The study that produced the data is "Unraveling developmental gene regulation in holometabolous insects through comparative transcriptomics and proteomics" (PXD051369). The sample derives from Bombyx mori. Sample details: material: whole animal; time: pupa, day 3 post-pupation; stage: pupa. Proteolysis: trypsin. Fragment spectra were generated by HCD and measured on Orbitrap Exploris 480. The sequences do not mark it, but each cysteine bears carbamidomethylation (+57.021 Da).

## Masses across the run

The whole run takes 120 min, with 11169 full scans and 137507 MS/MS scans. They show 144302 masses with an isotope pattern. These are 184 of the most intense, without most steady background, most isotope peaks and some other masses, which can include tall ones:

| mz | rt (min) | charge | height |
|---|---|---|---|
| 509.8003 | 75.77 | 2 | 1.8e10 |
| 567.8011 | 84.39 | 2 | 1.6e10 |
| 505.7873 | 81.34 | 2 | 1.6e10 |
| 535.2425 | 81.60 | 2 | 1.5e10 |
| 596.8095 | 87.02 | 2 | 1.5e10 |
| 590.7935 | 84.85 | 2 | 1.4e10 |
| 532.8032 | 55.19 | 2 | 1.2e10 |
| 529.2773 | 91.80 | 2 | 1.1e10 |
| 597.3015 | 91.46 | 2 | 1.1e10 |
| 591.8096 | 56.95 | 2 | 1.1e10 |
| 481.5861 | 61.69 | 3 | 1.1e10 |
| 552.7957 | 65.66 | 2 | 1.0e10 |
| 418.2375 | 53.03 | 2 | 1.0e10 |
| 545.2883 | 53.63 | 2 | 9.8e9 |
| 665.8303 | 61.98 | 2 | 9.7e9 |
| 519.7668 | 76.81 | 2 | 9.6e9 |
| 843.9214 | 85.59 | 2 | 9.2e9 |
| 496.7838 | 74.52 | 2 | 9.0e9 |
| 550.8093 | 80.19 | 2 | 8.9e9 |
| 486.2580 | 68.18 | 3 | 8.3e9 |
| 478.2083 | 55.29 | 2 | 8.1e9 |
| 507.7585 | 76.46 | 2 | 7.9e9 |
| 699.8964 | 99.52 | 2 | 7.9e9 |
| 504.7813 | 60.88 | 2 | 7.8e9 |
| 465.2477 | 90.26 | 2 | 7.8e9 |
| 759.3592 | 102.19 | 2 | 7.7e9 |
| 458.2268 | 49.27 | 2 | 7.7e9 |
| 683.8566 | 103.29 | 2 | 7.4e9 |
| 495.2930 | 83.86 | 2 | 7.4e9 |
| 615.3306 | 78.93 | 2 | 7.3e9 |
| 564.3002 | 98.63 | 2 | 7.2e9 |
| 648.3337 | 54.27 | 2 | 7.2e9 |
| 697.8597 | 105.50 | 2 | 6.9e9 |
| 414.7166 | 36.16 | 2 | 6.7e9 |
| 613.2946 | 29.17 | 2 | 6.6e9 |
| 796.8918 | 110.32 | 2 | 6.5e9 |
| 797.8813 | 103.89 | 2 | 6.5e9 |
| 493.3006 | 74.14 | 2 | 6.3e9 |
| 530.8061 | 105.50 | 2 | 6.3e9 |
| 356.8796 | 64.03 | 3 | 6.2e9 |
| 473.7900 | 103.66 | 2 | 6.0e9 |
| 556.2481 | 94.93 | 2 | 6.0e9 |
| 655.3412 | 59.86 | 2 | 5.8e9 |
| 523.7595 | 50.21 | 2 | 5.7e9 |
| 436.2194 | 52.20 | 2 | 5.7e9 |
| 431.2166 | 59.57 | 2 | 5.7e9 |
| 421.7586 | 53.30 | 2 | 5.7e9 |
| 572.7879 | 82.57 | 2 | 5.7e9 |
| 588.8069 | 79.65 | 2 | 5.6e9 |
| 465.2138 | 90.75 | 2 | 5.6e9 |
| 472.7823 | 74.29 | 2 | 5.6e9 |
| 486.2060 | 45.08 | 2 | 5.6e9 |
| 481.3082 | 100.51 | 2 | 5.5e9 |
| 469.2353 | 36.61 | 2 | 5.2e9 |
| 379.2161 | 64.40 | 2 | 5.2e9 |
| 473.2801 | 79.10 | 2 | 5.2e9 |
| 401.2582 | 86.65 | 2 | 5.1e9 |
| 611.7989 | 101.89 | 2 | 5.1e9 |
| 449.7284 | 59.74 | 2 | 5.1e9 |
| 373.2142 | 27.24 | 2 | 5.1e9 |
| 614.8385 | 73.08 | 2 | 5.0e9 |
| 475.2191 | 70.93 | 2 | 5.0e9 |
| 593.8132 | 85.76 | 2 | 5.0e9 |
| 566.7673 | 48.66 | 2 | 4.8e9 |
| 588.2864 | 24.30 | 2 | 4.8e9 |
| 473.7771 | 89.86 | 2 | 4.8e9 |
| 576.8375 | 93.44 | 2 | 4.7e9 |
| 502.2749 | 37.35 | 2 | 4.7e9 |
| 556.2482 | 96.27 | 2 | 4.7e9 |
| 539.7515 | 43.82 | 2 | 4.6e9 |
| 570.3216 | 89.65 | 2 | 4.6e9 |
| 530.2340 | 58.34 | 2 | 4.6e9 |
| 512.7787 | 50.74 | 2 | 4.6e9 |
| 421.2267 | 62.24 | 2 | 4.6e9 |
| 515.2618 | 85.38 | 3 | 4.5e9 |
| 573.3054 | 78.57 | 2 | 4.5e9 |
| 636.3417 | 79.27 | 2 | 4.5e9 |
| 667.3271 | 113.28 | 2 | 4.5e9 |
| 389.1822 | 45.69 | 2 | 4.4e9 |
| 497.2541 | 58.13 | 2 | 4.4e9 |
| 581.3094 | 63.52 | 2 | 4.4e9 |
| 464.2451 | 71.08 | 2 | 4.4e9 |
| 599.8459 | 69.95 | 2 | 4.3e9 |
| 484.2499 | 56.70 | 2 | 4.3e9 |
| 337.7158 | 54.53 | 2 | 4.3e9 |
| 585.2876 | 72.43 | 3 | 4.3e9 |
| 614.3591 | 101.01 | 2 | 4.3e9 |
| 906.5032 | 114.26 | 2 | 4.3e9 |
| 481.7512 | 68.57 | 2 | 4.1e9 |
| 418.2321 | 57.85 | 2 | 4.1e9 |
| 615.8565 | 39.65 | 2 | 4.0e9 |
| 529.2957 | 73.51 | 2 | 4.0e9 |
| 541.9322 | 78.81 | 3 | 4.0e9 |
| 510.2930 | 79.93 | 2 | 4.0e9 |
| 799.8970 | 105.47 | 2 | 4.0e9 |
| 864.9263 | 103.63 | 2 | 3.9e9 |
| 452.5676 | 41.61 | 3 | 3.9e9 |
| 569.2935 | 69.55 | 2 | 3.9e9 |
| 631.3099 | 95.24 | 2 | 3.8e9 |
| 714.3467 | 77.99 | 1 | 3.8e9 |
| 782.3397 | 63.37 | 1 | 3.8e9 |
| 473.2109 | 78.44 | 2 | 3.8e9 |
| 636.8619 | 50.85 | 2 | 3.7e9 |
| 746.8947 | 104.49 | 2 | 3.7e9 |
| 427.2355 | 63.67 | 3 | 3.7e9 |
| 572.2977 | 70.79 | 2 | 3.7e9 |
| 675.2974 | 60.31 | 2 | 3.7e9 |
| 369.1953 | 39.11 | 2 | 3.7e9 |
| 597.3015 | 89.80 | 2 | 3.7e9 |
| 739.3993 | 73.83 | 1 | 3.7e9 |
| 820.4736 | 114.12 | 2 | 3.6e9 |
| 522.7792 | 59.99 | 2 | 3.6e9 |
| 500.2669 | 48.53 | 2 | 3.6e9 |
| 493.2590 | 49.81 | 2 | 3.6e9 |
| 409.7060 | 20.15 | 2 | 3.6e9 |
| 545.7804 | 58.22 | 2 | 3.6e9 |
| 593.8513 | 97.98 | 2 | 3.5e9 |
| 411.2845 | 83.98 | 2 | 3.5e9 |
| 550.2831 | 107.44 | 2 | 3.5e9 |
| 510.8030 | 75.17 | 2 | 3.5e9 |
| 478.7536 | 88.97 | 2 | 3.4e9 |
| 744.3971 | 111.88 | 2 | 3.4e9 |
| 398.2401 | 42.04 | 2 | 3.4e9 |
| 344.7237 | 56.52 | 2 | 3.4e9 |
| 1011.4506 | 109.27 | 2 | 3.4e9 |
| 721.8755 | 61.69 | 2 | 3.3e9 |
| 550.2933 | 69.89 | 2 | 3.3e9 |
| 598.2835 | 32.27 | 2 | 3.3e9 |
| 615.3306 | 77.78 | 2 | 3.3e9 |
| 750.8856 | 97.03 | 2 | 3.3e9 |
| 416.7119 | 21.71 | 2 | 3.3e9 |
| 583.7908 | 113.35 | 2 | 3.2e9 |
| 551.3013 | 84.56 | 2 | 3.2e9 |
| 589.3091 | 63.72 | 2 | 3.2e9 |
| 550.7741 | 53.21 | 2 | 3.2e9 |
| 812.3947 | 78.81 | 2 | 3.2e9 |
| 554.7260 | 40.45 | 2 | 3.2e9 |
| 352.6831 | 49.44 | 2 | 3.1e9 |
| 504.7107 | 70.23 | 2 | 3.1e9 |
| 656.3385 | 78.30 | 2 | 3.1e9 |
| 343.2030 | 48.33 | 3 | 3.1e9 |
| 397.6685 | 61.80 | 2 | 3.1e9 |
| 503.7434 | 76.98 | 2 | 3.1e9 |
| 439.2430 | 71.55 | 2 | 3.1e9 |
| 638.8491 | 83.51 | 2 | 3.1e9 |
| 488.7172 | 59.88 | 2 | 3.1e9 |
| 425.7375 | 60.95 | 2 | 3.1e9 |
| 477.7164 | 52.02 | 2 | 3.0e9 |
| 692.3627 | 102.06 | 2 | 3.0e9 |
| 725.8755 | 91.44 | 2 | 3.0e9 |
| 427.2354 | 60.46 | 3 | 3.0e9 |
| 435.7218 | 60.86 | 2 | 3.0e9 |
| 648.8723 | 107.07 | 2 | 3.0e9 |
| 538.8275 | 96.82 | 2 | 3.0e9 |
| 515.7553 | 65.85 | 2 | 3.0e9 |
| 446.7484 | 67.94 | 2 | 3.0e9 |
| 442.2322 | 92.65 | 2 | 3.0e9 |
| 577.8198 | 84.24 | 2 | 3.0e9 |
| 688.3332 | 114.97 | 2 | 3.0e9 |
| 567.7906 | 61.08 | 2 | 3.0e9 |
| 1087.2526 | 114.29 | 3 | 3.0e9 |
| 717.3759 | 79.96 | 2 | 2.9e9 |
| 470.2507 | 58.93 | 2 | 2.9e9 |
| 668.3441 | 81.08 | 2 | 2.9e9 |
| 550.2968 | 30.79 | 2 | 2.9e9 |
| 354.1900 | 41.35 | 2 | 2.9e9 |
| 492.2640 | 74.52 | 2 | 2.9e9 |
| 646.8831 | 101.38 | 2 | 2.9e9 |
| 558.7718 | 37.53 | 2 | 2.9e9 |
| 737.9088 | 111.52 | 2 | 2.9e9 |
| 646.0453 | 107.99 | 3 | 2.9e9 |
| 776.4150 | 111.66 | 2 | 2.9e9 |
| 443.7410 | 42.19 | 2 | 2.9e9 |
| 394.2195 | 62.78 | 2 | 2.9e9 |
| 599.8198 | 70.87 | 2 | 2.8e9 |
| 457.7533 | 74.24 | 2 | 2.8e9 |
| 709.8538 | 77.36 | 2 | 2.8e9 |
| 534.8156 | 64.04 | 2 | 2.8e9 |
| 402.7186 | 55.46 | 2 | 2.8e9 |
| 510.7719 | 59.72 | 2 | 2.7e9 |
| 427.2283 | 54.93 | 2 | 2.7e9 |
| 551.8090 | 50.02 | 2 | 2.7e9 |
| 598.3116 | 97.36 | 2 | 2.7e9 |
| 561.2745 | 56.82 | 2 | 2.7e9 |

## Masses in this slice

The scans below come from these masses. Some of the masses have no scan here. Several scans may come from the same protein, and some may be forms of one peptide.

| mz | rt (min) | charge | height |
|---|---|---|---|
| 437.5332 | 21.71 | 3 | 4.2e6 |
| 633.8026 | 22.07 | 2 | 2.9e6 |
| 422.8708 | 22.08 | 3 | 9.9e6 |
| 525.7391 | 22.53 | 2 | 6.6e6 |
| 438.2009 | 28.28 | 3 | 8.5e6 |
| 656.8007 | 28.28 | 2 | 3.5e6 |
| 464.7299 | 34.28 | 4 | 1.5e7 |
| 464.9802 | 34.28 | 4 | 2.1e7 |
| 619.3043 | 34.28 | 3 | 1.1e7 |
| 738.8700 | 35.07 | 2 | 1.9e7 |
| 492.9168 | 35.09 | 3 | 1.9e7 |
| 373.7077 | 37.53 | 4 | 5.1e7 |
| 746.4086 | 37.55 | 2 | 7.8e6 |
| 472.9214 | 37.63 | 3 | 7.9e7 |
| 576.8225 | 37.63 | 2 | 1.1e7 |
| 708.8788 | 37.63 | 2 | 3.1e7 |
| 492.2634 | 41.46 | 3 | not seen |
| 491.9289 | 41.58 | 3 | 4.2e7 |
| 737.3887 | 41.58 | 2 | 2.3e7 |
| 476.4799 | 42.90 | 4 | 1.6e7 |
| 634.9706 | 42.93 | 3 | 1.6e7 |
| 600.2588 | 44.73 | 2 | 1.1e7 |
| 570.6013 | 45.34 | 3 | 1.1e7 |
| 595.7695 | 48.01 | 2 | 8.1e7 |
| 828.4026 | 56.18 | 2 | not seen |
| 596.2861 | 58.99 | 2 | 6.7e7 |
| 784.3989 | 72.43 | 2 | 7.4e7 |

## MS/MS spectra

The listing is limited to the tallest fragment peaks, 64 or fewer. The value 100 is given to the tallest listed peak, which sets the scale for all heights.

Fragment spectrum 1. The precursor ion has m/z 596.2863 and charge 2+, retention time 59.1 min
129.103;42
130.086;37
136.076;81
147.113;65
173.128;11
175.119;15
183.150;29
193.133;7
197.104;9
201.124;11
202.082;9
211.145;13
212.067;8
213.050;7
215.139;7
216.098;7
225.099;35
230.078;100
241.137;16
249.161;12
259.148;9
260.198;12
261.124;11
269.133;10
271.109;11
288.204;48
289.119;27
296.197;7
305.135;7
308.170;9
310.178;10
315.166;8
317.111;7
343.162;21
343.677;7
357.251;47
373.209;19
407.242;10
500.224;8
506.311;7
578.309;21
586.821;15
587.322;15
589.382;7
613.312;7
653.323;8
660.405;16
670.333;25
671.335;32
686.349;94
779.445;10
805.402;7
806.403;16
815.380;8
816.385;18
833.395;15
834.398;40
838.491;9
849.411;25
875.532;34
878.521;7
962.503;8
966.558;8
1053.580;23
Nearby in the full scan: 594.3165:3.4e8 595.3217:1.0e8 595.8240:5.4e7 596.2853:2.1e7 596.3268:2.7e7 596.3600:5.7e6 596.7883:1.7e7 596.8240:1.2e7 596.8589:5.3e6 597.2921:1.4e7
Assignment: DNLYPEGDIR
How sure: 0.80
Other contenders: anything else (0.20)
Peak assignments:
  136.076 immonium Y
  175.119 y1
  202.082 a2
  212.067 b2-H2O
  213.050 b2-NH3
  230.078 b2
  288.204 y2
  315.166 a3
  343.162 b3
  343.677 y6²⁺
  686.349 y6
  849.411 y7
  962.503 y8
Apparently also in the isolation window: HSQFIGYPIK, charge 2, m/z 595.32; its peaks: y1 147.113, b2 225.099, y2 260.198, y3 357.251, b4 500.224, b5 613.312, b6 670.333, b7 833.395

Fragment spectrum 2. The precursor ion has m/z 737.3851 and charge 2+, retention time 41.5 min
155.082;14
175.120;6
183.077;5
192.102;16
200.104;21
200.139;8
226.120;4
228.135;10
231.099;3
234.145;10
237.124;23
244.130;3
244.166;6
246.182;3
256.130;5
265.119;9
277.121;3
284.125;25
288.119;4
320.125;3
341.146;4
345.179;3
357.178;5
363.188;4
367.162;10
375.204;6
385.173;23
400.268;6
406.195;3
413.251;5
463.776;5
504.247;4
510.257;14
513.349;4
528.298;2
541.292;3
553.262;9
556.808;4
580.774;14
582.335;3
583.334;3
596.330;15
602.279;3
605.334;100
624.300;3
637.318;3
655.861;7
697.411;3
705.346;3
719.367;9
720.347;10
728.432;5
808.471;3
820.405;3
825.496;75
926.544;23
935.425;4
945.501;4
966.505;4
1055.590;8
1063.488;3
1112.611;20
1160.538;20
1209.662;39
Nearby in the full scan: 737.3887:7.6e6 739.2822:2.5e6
Assignment: YTPGETPSQIRPK
How sure: 0.90
Other contenders: none
Peak assignments:
  155.082 int. PG
  231.099 int. ET
  237.124 a2
  244.166 y2
  256.130 int. TPG
  265.119 b2
  284.125 int. PGE
  288.119 int. GET
  385.173 int. TPGE
  400.268 y3
  413.251 y7²⁺
  463.776 y8²⁺
  513.349 y4
  528.298 y9²⁺
  556.808 y10²⁺
  582.335 int. PSQIR
  596.330 y11-H2O²⁺
  605.334 y11²⁺
  655.861 y12²⁺
  808.471 y7-NH3
  825.496 y7
  926.544 y8
  1055.590 y9
  1112.611 y10
  1209.662 y11

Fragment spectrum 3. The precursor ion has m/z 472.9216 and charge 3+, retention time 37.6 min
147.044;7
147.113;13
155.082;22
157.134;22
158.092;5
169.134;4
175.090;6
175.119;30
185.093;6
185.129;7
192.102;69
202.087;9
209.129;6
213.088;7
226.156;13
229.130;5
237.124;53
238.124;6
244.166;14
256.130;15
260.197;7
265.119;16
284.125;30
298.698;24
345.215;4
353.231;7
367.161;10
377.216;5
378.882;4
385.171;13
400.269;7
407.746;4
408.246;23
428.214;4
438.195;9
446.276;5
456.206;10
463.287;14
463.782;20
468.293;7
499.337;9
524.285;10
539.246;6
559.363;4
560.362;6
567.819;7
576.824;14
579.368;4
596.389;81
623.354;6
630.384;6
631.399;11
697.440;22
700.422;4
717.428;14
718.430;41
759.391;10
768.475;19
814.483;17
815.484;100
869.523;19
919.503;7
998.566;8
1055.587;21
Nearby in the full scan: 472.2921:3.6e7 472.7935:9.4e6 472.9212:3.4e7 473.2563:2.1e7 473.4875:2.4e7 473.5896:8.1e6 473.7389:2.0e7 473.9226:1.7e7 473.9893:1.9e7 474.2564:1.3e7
Assignment: YTPGETATPVRPK
How sure: 0.99
Other contenders: none
Peak assignments:
  147.113 y1
  226.156 y2-H2O
  237.124 a2
  244.166 y2
  256.130 int. TPG
  265.119 b2
  284.125 int. PGE
  298.698 y5²⁺
  353.231 int. PVR
  385.171 int. TPGE
  400.269 y3
  499.337 y4
  567.819 y11-H2O²⁺
  576.824 y11²⁺
  579.368 y5-NH3
  596.389 y5
  697.440 y6
  768.475 y7
  869.523 y8
  998.566 y9
  1055.587 y10
Apparently also in the isolation window: YGM(ox)NPHQKPAQVFTTR, charge 4, m/z 473.49; its peaks: y1 175.119, y3 377.216, y4 524.285, y5 623.354, y8 919.503

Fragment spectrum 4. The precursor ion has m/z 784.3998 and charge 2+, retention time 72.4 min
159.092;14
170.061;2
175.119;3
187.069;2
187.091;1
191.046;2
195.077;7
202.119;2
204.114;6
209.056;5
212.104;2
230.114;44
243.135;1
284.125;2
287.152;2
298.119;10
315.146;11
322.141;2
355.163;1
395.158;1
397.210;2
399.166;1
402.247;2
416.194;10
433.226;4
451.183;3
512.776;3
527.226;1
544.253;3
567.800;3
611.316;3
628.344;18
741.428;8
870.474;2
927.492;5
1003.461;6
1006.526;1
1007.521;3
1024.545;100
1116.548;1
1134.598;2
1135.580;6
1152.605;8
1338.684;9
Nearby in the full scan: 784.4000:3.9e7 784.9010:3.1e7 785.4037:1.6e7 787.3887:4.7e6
Assignment: TQWQPGEIPEQVR
How sure: 0.99
Other contenders: none
Peak assignments:
  159.092 immonium W
  175.119 y1
  202.119 a2
  212.104 b2-H2O
  230.114 b2
  243.135 int. EI
  284.125 int. PGE
  287.152 int. QW-CO
  315.146 int. QW
  355.163 int. PEQ
  397.210 int. PGEI
  399.166 b3-NH3
  402.247 y3
  416.194 b3
  512.776 y9²⁺
  527.226 b4-NH3
  544.253 b4
  567.800 y10-H2O²⁺
  611.316 y5-NH3
  628.344 y5
  741.428 y6
  870.474 y7
  927.492 y8
  1006.526 y9-H2O
  1007.521 y9-NH3
  1024.545 y9
  1134.598 y10-H2O
  1135.580 y10-NH3
  1152.605 y10
  1338.684 y11

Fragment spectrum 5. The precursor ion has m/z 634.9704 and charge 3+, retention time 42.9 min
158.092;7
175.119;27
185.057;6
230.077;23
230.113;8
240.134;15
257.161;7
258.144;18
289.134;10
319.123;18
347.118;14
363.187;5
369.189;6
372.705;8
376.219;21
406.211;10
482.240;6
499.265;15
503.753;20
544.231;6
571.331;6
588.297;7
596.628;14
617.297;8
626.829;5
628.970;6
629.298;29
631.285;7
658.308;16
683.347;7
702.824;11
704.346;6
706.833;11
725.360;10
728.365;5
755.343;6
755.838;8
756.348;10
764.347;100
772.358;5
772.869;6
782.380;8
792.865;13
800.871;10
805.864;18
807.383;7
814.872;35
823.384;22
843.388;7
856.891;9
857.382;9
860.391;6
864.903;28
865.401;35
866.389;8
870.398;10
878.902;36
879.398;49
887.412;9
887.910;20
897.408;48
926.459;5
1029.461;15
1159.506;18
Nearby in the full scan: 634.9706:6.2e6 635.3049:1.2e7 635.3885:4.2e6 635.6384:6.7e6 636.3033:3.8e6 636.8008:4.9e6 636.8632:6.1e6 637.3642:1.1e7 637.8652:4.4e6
Assignment: DNLRPEGDFDRPDTQK
How sure: 0.99
Other contenders: none
Peak assignments:
  230.077 b2
  230.113 int. TQ
  257.161 y2-H2O
  258.144 y2-NH3
  363.187 b6²⁺
  369.189 int. DRP
  372.705 y6²⁺
  376.219 y3
  482.240 b4-NH3
  499.265 b4
  503.753 y8²⁺
  588.297 y5
  596.628 y15³⁺
  628.970 p-H2O³⁺
  629.298 p-NH3³⁺
  658.308 b11²⁺
  702.824 y12²⁺
  706.833 b12²⁺
  725.360 b6
  755.343 b13-H2O²⁺
  755.838 b13-NH3²⁺
  764.347 b13²⁺
  772.358 y13-NH3²⁺
  782.380 b7
  805.864 b14-H2O²⁺
  814.872 b14²⁺
  878.902 b15²⁺
  879.398 b8-H2O
  897.408 b8
  1159.506 b10

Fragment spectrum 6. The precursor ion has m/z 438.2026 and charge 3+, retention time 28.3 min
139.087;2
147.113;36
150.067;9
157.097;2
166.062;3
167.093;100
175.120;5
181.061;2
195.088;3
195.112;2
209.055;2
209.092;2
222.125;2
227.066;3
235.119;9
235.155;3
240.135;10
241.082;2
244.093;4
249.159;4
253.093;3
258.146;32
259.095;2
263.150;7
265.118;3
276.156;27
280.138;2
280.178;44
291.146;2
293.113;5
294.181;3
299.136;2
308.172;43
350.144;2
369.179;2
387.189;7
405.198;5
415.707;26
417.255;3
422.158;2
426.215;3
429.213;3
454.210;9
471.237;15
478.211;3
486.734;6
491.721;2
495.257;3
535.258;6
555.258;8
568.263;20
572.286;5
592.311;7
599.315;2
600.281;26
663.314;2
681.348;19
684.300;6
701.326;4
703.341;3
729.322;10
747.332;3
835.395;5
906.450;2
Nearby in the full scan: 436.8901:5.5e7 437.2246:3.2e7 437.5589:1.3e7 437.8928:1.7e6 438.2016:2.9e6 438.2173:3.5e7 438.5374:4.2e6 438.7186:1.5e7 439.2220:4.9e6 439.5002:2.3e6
Assignment: DQPHDQPSNFK
How sure: 0.90
Other contenders: none
Peak assignments:
  147.113 y1
  227.066 b2-NH3
  244.093 b2
  294.181 y2
  478.211 b4
  486.734 y8²⁺
  495.257 y4
  535.258 y9²⁺
  592.311 y5
  703.341 y6-NH3
  835.395 y7

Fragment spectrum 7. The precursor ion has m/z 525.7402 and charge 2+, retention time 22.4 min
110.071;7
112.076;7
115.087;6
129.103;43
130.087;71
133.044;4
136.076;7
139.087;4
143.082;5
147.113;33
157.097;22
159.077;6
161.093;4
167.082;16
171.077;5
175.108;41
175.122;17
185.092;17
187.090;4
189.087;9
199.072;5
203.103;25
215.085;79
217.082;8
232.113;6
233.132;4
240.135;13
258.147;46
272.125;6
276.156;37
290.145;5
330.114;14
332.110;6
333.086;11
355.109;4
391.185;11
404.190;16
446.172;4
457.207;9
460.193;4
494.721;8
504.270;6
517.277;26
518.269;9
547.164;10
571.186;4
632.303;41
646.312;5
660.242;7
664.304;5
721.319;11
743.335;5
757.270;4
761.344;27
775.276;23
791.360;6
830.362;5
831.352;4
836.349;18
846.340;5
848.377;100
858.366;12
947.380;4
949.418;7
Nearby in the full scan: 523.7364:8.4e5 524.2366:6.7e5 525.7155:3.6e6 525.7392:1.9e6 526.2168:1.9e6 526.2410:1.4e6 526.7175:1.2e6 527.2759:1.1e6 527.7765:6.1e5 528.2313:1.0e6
Assignment: TTSEDINDR
How sure: 0.99
Other contenders: none
Peak assignments:
  175.108 a2
  175.122 y1
  185.092 b2-H2O
  203.103 b2
  272.125 b3-H2O
  290.145 y2
  332.110 int. SED
  404.190 y3
  517.277 y4
  632.303 y5
  743.335 b7-H2O
  761.344 b7
  830.362 y7-H2O
  831.352 y7-NH3
  848.377 y7
  949.418 y8

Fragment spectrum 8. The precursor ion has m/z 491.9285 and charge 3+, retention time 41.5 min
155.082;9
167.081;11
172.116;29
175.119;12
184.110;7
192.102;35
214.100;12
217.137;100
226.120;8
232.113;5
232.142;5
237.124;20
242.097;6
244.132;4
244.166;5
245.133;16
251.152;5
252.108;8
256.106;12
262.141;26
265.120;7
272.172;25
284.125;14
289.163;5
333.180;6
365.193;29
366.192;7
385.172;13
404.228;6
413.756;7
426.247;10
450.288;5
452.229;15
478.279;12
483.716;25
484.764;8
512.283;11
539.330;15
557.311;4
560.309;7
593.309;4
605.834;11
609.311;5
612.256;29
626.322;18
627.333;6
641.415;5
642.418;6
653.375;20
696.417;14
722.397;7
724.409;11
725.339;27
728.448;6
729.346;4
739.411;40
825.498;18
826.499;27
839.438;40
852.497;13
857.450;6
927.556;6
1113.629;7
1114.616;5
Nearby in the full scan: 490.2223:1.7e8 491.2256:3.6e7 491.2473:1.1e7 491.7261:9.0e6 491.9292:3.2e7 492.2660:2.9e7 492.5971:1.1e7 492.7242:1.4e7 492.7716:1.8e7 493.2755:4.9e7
Same neutral mass as scan 2, in a different charge state and at about the same time. Shared peaks include scan 2's b2, y2 and y7.
Assignment: YTPGETPSQIRPK
How sure: 0.90
Other contenders: none
Peak assignments:
  237.124 a2
  244.166 y2
  265.120 b2
  641.415 y5
  728.448 y6
  825.498 y7

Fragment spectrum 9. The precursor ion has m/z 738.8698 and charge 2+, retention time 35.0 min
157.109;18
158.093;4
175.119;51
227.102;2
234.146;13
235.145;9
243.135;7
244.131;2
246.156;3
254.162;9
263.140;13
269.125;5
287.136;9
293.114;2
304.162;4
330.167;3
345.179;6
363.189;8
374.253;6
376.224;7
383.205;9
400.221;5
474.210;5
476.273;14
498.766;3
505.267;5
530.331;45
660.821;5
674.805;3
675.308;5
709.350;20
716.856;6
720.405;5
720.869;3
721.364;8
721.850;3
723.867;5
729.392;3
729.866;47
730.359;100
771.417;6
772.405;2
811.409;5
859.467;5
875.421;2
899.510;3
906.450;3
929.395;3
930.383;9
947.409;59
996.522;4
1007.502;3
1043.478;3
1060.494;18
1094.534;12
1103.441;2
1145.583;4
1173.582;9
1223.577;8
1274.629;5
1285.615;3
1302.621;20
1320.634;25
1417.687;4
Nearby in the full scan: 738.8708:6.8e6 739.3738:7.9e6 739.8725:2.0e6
Assignment: RPESTSSSDIIER
How sure: 0.99
Other contenders: none
Peak assignments:
  157.109 y1-H2O
  158.093 y1-NH3
  175.119 y1
  227.102 int. PE
  243.135 int. IE
  254.162 b2
  287.136 y2-NH3
  304.162 y2
  383.205 b3
  400.221 y3-NH3
  474.210 b9²⁺
  530.331 y4
  660.821 y12²⁺
  729.866 p-H2O²⁺
  730.359 p-NH3²⁺
  906.450 y8
  929.395 b9-H2O
  930.383 b9-NH3
  947.409 b9
  1007.502 y9
  1060.494 b10
  1094.534 y10
  1145.583 a11
  1173.582 b11
  1223.577 y11
  1274.629 a12
  1302.621 b12
  1320.634 y12

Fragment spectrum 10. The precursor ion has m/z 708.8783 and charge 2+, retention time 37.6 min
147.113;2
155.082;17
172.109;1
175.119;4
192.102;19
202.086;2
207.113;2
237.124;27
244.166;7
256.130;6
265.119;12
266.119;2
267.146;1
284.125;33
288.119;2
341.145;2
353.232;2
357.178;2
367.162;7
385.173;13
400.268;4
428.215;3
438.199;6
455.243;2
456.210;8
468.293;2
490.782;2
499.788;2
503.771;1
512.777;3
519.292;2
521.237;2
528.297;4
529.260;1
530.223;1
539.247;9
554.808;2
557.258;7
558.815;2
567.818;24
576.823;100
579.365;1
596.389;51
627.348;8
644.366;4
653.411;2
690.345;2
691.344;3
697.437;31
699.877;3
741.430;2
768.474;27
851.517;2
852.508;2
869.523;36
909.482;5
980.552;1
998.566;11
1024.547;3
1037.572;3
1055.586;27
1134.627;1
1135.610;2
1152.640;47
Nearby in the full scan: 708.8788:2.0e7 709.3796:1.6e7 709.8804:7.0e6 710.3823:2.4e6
The same neutral mass as scan 3, in a different charge state and at about the same time. The peaks in common include that scan's y3, y5, y6, y7, y8, y9, y10 and y11²⁺.
Assignment: YTPGETATPVRPK
How sure: 0.99
Other contenders: none
Peak assignments:
  147.113 y1
  155.082 int. PG
  237.124 a2
  244.166 y2
  256.130 int. TPG
  265.119 b2
  284.125 int. PGE
  288.119 int. GET
  353.232 int. PVR
  385.173 int. TPGE
  400.268 y3
  456.210 int. PGETA
  490.782 y9-H2O²⁺
  499.788 y9²⁺
  519.292 y10-H2O²⁺
  528.297 y10²⁺
  530.223 b5-H2O
  557.258 int. PGETAT
  567.818 y11-H2O²⁺
  576.823 y11²⁺
  579.365 y5-NH3
  596.389 y5
  627.348 y12²⁺
  697.437 y6
  699.877 p-H2O²⁺
  768.474 y7
  851.517 y8-H2O
  869.523 y8
  980.552 y9-H2O
  998.566 y9
  1037.572 y10-H2O
  1055.586 y10
  1134.627 y11-H2O
  1135.610 y11-NH3
  1152.640 y11

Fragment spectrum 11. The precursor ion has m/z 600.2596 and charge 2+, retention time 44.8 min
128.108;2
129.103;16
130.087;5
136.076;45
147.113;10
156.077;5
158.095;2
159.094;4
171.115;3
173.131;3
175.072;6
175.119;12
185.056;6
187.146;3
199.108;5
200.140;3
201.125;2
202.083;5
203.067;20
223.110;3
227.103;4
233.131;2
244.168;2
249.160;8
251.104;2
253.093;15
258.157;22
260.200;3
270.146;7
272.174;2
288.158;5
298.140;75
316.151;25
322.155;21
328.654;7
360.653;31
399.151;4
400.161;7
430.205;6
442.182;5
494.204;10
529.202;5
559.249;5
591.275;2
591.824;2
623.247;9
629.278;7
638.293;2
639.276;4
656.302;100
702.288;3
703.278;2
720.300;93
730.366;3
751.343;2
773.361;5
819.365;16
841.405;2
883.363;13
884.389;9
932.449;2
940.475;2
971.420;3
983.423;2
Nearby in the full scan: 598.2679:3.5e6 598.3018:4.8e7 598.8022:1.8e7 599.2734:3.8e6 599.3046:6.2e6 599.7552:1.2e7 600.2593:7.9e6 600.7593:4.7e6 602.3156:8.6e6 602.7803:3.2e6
Assignment: DSLYPEGDM(ox)R via the M+1 peak
How sure: 0.99
Other contenders: none
Peak assignments:
  136.076 immonium Y
  158.095 y1-NH3
  173.131 int. SL-CO
  175.072 a2
  175.119 y1
  185.056 b2-H2O
  199.108 int. PE-CO
  201.125 int. SL
  203.067 b2
  227.103 int. PE
  258.157 y2-CH4SO
  288.158 a3
  298.140 b3-H2O
  316.151 b3
  322.155 y2
  328.654 y6-CH4SO²⁺
  360.653 y6²⁺
  399.151 int. PEGD
  430.205 y4-CH4SO
  442.182 y7²⁺
  494.204 y4
  559.249 y5-CH4SO
  623.247 y5
  656.302 y6-CH4SO
  702.288 y6-H2O
  703.278 y6-NH3
  720.300 y6
  819.365 y7-CH4SO
  883.363 y7
  932.449 y8-CH4SO

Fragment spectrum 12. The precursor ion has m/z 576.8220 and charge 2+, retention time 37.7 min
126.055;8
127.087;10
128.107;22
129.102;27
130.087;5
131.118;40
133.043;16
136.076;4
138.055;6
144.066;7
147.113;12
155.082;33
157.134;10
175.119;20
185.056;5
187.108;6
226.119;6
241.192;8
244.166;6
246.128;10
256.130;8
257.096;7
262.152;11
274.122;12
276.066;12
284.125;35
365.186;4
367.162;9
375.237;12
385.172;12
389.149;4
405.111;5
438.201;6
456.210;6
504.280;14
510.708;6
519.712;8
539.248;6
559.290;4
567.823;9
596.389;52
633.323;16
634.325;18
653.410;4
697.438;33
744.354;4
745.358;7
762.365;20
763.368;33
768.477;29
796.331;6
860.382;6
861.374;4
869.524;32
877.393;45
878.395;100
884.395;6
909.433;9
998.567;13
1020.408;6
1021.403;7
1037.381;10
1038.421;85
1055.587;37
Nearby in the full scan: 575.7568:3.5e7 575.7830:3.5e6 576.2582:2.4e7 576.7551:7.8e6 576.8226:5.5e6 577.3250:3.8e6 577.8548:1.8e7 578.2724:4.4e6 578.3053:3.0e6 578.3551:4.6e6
Relative to scan 10, this peptide measures about 264.11 Da lighter. The two peak together, so the shorter may have broken off the longer in the ion source. The peaks in common include that scan's y1, y2, y5, y6, y7, y8, y9 and y10.
Assignment: PGETATPVRPK
How sure: 0.99
Other contenders: none
Peak assignments:
  127.087 a2
  129.102 y1-H2O
  130.087 y1-NH3
  147.113 y1
  155.082 b2
  244.166 y2
  256.130 a3
  284.125 b3
  367.162 b4-H2O
  385.172 b4
  438.201 b5-H2O
  456.210 b5
  539.248 b6-H2O
  567.823 p-H2O²⁺
  596.389 y5
  697.438 y6
  768.477 y7
  869.524 y8
  998.567 y9
  1055.587 y10

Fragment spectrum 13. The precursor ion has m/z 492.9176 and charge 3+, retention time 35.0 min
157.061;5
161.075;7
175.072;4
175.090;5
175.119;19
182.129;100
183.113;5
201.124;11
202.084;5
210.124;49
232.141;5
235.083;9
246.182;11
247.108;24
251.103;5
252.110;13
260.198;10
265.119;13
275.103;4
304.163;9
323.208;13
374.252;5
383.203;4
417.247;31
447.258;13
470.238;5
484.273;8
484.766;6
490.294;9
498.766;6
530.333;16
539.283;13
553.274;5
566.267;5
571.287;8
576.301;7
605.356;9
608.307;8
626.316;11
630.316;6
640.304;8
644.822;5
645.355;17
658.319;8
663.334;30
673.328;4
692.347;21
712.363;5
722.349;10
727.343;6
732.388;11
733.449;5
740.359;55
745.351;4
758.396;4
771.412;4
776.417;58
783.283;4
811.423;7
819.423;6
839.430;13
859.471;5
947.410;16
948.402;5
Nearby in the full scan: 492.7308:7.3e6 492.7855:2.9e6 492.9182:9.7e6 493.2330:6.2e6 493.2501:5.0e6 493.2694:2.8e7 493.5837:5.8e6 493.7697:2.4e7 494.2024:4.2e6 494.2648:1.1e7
Same neutral mass as scan 9, in a different charge state and at about the same time. Shared peaks include that scan's b3, b9, y1, y2 and y4.
Assignment: RPESTSSSDIIER
How sure: 0.99
Other contenders: none
Peak assignments:
  175.119 y1
  304.163 y2
  383.203 b3
  417.247 y3
  470.238 b4
  530.333 y4
  553.274 b5-H2O
  571.287 b5
  640.304 b6-H2O
  645.355 y5
  658.319 b6
  727.343 b7-H2O
  732.388 y6
  745.351 b7
  819.423 y7
  947.410 b9

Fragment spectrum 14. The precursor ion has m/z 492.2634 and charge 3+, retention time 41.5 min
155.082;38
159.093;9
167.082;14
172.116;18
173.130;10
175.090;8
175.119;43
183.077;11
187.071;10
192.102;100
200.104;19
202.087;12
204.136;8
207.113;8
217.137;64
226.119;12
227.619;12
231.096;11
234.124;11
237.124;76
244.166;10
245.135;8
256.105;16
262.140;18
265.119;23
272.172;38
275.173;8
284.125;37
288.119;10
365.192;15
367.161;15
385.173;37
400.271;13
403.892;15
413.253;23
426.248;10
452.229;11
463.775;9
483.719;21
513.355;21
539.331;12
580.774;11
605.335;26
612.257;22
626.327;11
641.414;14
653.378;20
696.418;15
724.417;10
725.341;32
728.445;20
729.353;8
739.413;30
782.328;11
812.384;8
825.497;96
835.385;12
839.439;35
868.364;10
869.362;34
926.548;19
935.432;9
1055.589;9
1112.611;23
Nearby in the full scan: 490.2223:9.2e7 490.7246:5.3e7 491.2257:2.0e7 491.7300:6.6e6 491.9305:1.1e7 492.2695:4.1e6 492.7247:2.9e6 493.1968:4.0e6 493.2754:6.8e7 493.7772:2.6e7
Assignment: YTPGETPSQIRPK via the M+1 peak
How sure: 0.99
Other contenders: none
Peak assignments:
  237.124 a2
  244.166 y2
  265.119 b2
  284.125 int. PGE
  288.119 int. GET
  385.173 int. TPGE
  400.271 y3
  403.892 y11³⁺
  413.253 y7²⁺
  463.775 y8²⁺
  513.355 y4
  605.335 y11²⁺
  641.414 y5
  728.445 y6
  825.497 y7
  926.548 y8
  1055.589 y9
  1112.611 y10

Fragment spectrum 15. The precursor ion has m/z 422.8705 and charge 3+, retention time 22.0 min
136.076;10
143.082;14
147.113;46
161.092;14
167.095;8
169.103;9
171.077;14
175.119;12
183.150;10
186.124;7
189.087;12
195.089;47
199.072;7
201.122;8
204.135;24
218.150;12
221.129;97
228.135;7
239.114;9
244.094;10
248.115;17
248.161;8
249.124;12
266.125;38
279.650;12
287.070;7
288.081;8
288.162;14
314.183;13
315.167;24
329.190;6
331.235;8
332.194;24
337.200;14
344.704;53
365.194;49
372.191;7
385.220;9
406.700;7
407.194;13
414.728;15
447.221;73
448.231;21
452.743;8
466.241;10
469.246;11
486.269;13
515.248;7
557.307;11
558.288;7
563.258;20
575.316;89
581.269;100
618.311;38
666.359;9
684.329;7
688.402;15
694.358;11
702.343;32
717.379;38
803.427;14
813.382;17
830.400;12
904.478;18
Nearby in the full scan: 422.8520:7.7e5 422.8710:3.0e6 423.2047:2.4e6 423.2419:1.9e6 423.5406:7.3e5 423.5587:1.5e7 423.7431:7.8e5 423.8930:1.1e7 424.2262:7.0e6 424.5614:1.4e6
Assignment: TFSTQSETHTK
How sure: 0.99
Other contenders: none
Peak assignments:
  147.113 y1
  221.129 a2
  248.161 y2
  249.124 b2
  385.220 y3
  406.700 y7-H2O²⁺
  407.194 y7-NH3²⁺
  469.246 y4-NH3
  486.269 y4
  684.329 y6-H2O
  702.343 y6
  813.382 y7-NH3
  830.400 y7
Apparently also in the isolation window: HGAVTDIKDQGK, charge 3, m/z 423.56; its peaks: b2 195.089, y2 204.135, b3 266.125, y3 332.194, b4 365.194, y4 447.221, b5 466.241, y5 575.316, b6 581.269, y6 688.402, b7 694.358, y7 803.427, y8 904.478

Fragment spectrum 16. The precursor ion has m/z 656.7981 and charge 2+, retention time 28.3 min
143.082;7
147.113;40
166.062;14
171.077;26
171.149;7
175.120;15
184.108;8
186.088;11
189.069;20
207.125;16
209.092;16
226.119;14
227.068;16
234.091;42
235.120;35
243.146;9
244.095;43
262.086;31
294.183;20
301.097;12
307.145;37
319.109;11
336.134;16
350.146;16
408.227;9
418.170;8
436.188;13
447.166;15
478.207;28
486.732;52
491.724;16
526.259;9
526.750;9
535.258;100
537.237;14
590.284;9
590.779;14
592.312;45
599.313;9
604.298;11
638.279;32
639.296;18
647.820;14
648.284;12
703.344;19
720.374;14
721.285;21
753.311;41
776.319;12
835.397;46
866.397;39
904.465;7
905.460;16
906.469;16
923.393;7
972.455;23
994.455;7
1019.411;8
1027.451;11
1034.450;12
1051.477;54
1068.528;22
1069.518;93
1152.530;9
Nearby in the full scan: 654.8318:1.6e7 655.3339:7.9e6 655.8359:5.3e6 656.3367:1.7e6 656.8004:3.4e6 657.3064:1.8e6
The same neutral mass as scan 6, in a different charge state and at about the same time. Recurring here: scan 6's b2, b4, y1, y2, y5, y7, y8²⁺ and y9²⁺.
Assignment: DQPHDQPSNFK
How sure: 0.99
Other contenders: none
Peak assignments:
  147.113 y1
  207.125 int. PH-CO
  226.119 int. QP
  227.068 b2-NH3
  235.120 int. PH
  244.095 b2
  294.183 y2
  350.146 int. PHD
  408.227 y3
  478.207 b4
  486.732 y8²⁺
  526.259 y9-H2O²⁺
  526.750 y9-NH3²⁺
  535.258 y9²⁺
  590.284 y10-H2O²⁺
  590.779 y10-NH3²⁺
  592.312 y5
  648.284 p-NH3²⁺
  703.344 y6-NH3
  720.374 y6
  721.285 b6
  835.397 y7
  972.455 y8
  1019.411 b9
  1069.518 y9
Apparently also in the isolation window: CTGQIDTTECK, charge 2, m/z 656.78; its peaks: b2 262.086, y2 307.145, b3 319.109, y3 436.188, b4 447.166, y4 537.237, y6 753.311, y7 866.397, y8 994.455, y9 1051.477, y10 1152.530

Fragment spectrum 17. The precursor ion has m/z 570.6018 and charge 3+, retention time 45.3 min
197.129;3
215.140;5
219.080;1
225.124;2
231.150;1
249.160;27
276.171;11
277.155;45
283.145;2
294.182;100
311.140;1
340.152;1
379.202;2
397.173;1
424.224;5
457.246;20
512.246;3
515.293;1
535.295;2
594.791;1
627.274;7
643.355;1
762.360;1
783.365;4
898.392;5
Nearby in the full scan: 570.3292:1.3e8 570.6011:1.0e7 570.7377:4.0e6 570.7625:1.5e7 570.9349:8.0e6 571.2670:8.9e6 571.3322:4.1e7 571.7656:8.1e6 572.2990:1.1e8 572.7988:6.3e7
Assignment: (ac)-DNLHPEGDFQDRPK
How sure: 0.30
Other contenders: anything else (0.70)
Peak assignments:
  515.293 y4
  594.791 y10²⁺
  643.355 y5

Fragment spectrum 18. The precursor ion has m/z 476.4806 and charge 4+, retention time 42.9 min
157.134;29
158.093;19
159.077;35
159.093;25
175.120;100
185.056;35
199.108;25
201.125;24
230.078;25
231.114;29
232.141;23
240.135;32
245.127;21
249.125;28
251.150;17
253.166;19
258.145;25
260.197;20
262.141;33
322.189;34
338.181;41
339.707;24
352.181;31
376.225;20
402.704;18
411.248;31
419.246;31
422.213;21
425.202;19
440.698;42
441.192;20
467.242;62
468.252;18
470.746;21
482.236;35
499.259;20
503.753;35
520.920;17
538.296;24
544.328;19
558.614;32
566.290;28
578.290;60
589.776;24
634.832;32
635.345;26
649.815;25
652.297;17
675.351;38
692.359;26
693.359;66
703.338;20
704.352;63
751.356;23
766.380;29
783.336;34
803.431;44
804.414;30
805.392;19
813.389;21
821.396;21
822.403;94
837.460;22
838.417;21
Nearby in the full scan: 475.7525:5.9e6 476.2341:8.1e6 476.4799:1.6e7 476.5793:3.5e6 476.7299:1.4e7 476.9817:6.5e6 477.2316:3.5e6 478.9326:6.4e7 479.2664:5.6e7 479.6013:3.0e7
Same neutral mass as scan 5, in a different charge state and at about the same time. The peaks in common include that scan's b2, b4, y3 and y8²⁺.
Assignment: DNLRPEGDFDRPDTQK
How sure: 0.90
Other contenders: none
Peak assignments:
  230.078 b2
  258.145 y2-NH3
  376.225 y3
  440.698 b8-NH3²⁺
  482.236 b4-NH3
  499.259 b4
  503.753 y8²⁺
  520.920 y13³⁺
  558.614 y14³⁺
  589.776 y10²⁺

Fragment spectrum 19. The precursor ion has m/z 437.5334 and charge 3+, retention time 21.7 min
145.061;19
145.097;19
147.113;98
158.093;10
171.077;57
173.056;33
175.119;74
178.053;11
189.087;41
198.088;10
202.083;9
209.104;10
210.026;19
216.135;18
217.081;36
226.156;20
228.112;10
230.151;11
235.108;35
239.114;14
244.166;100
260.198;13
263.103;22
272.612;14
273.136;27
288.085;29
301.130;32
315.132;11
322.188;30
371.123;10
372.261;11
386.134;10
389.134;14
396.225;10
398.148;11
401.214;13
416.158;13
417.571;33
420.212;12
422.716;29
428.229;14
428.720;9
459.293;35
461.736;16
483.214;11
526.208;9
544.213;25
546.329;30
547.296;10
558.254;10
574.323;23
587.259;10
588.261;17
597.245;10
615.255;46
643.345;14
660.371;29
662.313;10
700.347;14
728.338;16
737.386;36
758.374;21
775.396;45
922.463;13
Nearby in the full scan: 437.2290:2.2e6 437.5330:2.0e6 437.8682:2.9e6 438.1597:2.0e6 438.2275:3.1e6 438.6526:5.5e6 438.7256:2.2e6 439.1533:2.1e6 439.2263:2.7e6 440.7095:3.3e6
Assignment: TDGDFDNSSKPK
How sure: 0.99
Other contenders: none
Peak assignments:
  147.113 y1
  189.087 a2
  217.081 b2
  226.156 y2-H2O
  230.151 y4²⁺
  244.166 y2
  288.085 int. DGD
  371.123 b4-H2O
  372.261 y3
  389.134 b4
  459.293 y4
  461.736 y8²⁺
  546.329 y5
  643.345 y6-NH3
  660.371 y6
  758.374 y7-NH3
  775.396 y7
  922.463 y8

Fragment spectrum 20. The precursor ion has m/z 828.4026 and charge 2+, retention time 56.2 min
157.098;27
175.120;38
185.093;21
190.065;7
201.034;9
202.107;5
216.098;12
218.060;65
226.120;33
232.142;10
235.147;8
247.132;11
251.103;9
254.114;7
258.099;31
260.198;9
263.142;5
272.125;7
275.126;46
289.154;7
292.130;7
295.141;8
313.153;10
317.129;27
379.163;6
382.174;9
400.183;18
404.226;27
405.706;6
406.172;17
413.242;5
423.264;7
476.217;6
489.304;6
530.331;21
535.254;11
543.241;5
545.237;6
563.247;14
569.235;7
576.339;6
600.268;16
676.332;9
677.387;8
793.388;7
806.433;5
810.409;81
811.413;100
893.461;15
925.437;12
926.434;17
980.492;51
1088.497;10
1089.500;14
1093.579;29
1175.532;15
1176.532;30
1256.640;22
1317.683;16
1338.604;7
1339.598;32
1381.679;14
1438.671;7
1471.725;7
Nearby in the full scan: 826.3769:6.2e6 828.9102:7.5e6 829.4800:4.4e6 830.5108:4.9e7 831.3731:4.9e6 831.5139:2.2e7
Assignment: SPSQYISSETSTQIK
How sure: 0.90
Other contenders: none
Peak assignments:
  157.098 a2
  185.093 b2
  254.114 b3-H2O
  260.198 y2
  272.125 b3
  295.141 int. PSQ-H2O
  313.153 int. PSQ
  379.163 int. SQY
  382.174 b4-H2O
  400.183 b4
  476.217 int. PSQY
  489.304 y4
  535.254 a5
  545.237 b5-H2O
  563.247 b5
  576.339 y5
  676.332 b6
  677.387 y6
  806.433 y7
  893.461 y8
  980.492 y9
  1093.579 y10
  1256.640 y11
  1471.725 y13

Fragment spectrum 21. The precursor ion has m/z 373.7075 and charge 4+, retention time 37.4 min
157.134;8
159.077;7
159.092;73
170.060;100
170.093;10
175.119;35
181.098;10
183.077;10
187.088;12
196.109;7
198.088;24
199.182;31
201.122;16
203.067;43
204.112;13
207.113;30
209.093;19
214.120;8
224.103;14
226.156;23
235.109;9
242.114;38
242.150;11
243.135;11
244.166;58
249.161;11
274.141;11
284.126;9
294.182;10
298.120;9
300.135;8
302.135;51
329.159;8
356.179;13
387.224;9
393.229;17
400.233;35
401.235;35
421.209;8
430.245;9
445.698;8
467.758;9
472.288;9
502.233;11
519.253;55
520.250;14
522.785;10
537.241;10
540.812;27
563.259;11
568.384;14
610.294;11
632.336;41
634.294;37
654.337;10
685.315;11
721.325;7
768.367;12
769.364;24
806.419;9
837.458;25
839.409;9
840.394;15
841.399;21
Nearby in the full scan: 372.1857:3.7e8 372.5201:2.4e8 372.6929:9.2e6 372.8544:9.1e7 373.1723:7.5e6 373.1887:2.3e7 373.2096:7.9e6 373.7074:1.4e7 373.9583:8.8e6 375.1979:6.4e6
Assignment: WQPGDRPSPVKPK
How sure: 0.90
Other contenders: none
Peak assignments:
  159.092 immonium W
  226.156 y2-H2O
  244.166 y2
  298.120 b2-NH3
  393.229 y11³⁺
  502.233 b9-H2O²⁺
  540.812 y10²⁺
  568.384 y5

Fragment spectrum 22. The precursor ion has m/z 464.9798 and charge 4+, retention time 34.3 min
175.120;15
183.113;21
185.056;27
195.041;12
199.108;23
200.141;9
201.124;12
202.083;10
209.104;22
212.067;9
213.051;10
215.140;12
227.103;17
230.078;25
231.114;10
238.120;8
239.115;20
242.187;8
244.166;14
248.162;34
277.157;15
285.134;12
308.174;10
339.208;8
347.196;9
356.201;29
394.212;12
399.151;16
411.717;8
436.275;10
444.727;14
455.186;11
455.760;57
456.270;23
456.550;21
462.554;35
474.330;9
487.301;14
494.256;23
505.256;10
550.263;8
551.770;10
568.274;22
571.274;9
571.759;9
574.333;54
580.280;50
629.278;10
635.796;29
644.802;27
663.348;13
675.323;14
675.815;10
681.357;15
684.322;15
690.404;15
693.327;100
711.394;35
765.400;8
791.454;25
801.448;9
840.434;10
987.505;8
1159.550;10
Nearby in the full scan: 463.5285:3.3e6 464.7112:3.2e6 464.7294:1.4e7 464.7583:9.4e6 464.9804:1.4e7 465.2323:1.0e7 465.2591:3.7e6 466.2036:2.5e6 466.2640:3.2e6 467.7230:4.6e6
Assignment: DNLKPEGDFEHSSRPK via the M+1 peak
How sure: 0.99
Other contenders: none
Peak assignments:
  199.108 int. PE-CO
  202.083 a2
  212.067 b2-H2O
  213.051 b2-NH3
  227.103 int. PE
  230.078 b2
  242.187 int. LK
  244.166 y2
  347.196 y6-H2O²⁺
  356.201 y6²⁺
  399.151 int. PEGD
  411.717 y7-H2O²⁺
  462.554 y12³⁺
  487.301 y4
  494.256 y8²⁺
  505.256 y13³⁺
  551.770 y9²⁺
  571.274 y10-H2O²⁺
  574.333 y5
  580.280 y10²⁺
  635.796 y11-H2O²⁺
  644.802 y11²⁺
  684.322 y12-H2O²⁺
  693.327 y12²⁺
  711.394 y6
  840.434 y7
  987.505 y8
  1159.550 y10

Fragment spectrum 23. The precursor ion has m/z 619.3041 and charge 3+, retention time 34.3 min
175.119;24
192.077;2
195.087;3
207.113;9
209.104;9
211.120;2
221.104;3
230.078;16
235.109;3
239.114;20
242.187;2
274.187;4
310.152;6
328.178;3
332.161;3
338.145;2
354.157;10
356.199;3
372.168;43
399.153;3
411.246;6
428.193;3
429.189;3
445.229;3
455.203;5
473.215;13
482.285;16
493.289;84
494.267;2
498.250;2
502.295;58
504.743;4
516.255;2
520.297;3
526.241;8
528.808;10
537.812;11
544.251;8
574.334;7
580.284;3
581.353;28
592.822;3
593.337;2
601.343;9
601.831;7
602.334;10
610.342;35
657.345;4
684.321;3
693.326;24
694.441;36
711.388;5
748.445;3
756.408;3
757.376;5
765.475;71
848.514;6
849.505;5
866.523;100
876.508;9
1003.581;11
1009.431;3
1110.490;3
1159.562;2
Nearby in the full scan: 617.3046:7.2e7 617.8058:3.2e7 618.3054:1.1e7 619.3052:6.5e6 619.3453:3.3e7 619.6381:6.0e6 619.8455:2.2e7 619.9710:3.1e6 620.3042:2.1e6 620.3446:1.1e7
Assignment: DNLKPEGDFEHSSRPK
How sure: 0.90
Other contenders: none
Peak assignments:
  230.078 b2
  356.199 y6²⁺
  574.334 y5
  580.284 y10²⁺
  684.321 y12-H2O²⁺
  693.326 y12²⁺
  711.388 y6
  757.376 y13²⁺
  1159.562 y10
Apparently also in the isolation window: YAHTAIVAHVR, charge 2, m/z 619.34; its peaks: y1 175.119, b2 235.109, y2 274.187, b3 372.168, y3 411.246, b4 473.215, y4 482.285, b5 544.251, y5 581.353, y6 694.441, b7 756.408, y7 765.475, y8 866.523, y9 1003.581

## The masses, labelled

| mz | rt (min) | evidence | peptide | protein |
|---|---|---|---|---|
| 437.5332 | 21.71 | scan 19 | TDGDFDNSSKPK | Titin (A0A8R2R2V0) |
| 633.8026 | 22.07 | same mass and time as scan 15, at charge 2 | TFSTQSETHTK | Titin (A0A8R2R2V0) |
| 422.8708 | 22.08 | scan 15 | TFSTQSETHTK | Titin (A0A8R2R2V0) |
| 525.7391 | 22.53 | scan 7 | TTSEDINDR | Titin (A0A8R2R2V0) |
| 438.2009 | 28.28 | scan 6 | DQPHDQPSNFK | Titin (A0A8R2R2V0) |
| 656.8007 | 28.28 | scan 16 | DQPHDQPSNFK | Titin (A0A8R2R2V0) |
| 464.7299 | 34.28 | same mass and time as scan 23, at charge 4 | DNLKPEGDFEHSSRPK | Titin (A0A8R2R2V0) |
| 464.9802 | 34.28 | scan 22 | DNLKPEGDFEHSSRPK via the M+1 peak | Titin (A0A8R2R2V0) |
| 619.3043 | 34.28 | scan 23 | DNLKPEGDFEHSSRPK | Titin (A0A8R2R2V0) |
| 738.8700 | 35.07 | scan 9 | RPESTSSSDIIER | Titin (A0A8R2R2V0) |
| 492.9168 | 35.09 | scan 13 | RPESTSSSDIIER | Titin (A0A8R2R2V0) |
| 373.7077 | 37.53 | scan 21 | WQPGDRPSPVKPK | Titin (A0A8R2R2V0) |
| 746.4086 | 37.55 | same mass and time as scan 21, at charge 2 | WQPGDRPSPVKPK | Titin (A0A8R2R2V0) |
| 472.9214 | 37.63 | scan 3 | YTPGETATPVRPK | Titin (A0A8R2R2V0) |
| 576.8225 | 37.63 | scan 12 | PGETATPVRPK | Titin (A0A8R2R2V0) |
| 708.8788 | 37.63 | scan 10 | YTPGETATPVRPK | Titin (A0A8R2R2V0) |
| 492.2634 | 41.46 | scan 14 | YTPGETPSQIRPK via the M+1 peak | Titin (A0A8R2R2V0) |
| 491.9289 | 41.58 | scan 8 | YTPGETPSQIRPK | Titin (A0A8R2R2V0) |
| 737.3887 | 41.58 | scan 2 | YTPGETPSQIRPK | Titin (A0A8R2R2V0) |
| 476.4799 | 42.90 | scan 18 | DNLRPEGDFDRPDTQK | Titin (A0A8R2R2V0) |
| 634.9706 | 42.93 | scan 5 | DNLRPEGDFDRPDTQK | Titin (A0A8R2R2V0) |
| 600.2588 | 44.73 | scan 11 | DSLYPEGDM(ox)R via the M+1 peak | Titin (A0A8R2R2V0) |
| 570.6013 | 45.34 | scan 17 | (ac)-DNLHPEGDFQDRPK (only a guess) | Titin (A0A8R2R2V0), if the peptide is right |
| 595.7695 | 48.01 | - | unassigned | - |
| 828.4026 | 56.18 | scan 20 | SPSQYISSETSTQIK | Titin (A0A8R2R2V0) |
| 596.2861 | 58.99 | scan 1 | DNLYPEGDIR (uncertain) | Titin (A0A8R2R2V0), if the peptide is right |
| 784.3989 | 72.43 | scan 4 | TQWQPGEIPEQVR | Titin (A0A8R2R2V0) |

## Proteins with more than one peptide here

- Scans 2, 3, 4, 5, 6, 7, 8, 9, 10, 11, 12, 13, 14, 15, 16, 18, 19, 20, 21, 22 and 23: 14 peptides of Titin (A0A8R2R2V0). These scans cover residues 3269-3281, 3313-3322, 3329-3370, 3383-3397, 3404-3415, 3445-3473, 3541-3551, 3581-3589, 3595-3607 and 3688-3698 of its 4171 residues. Scans 1 and 17 may belong here too.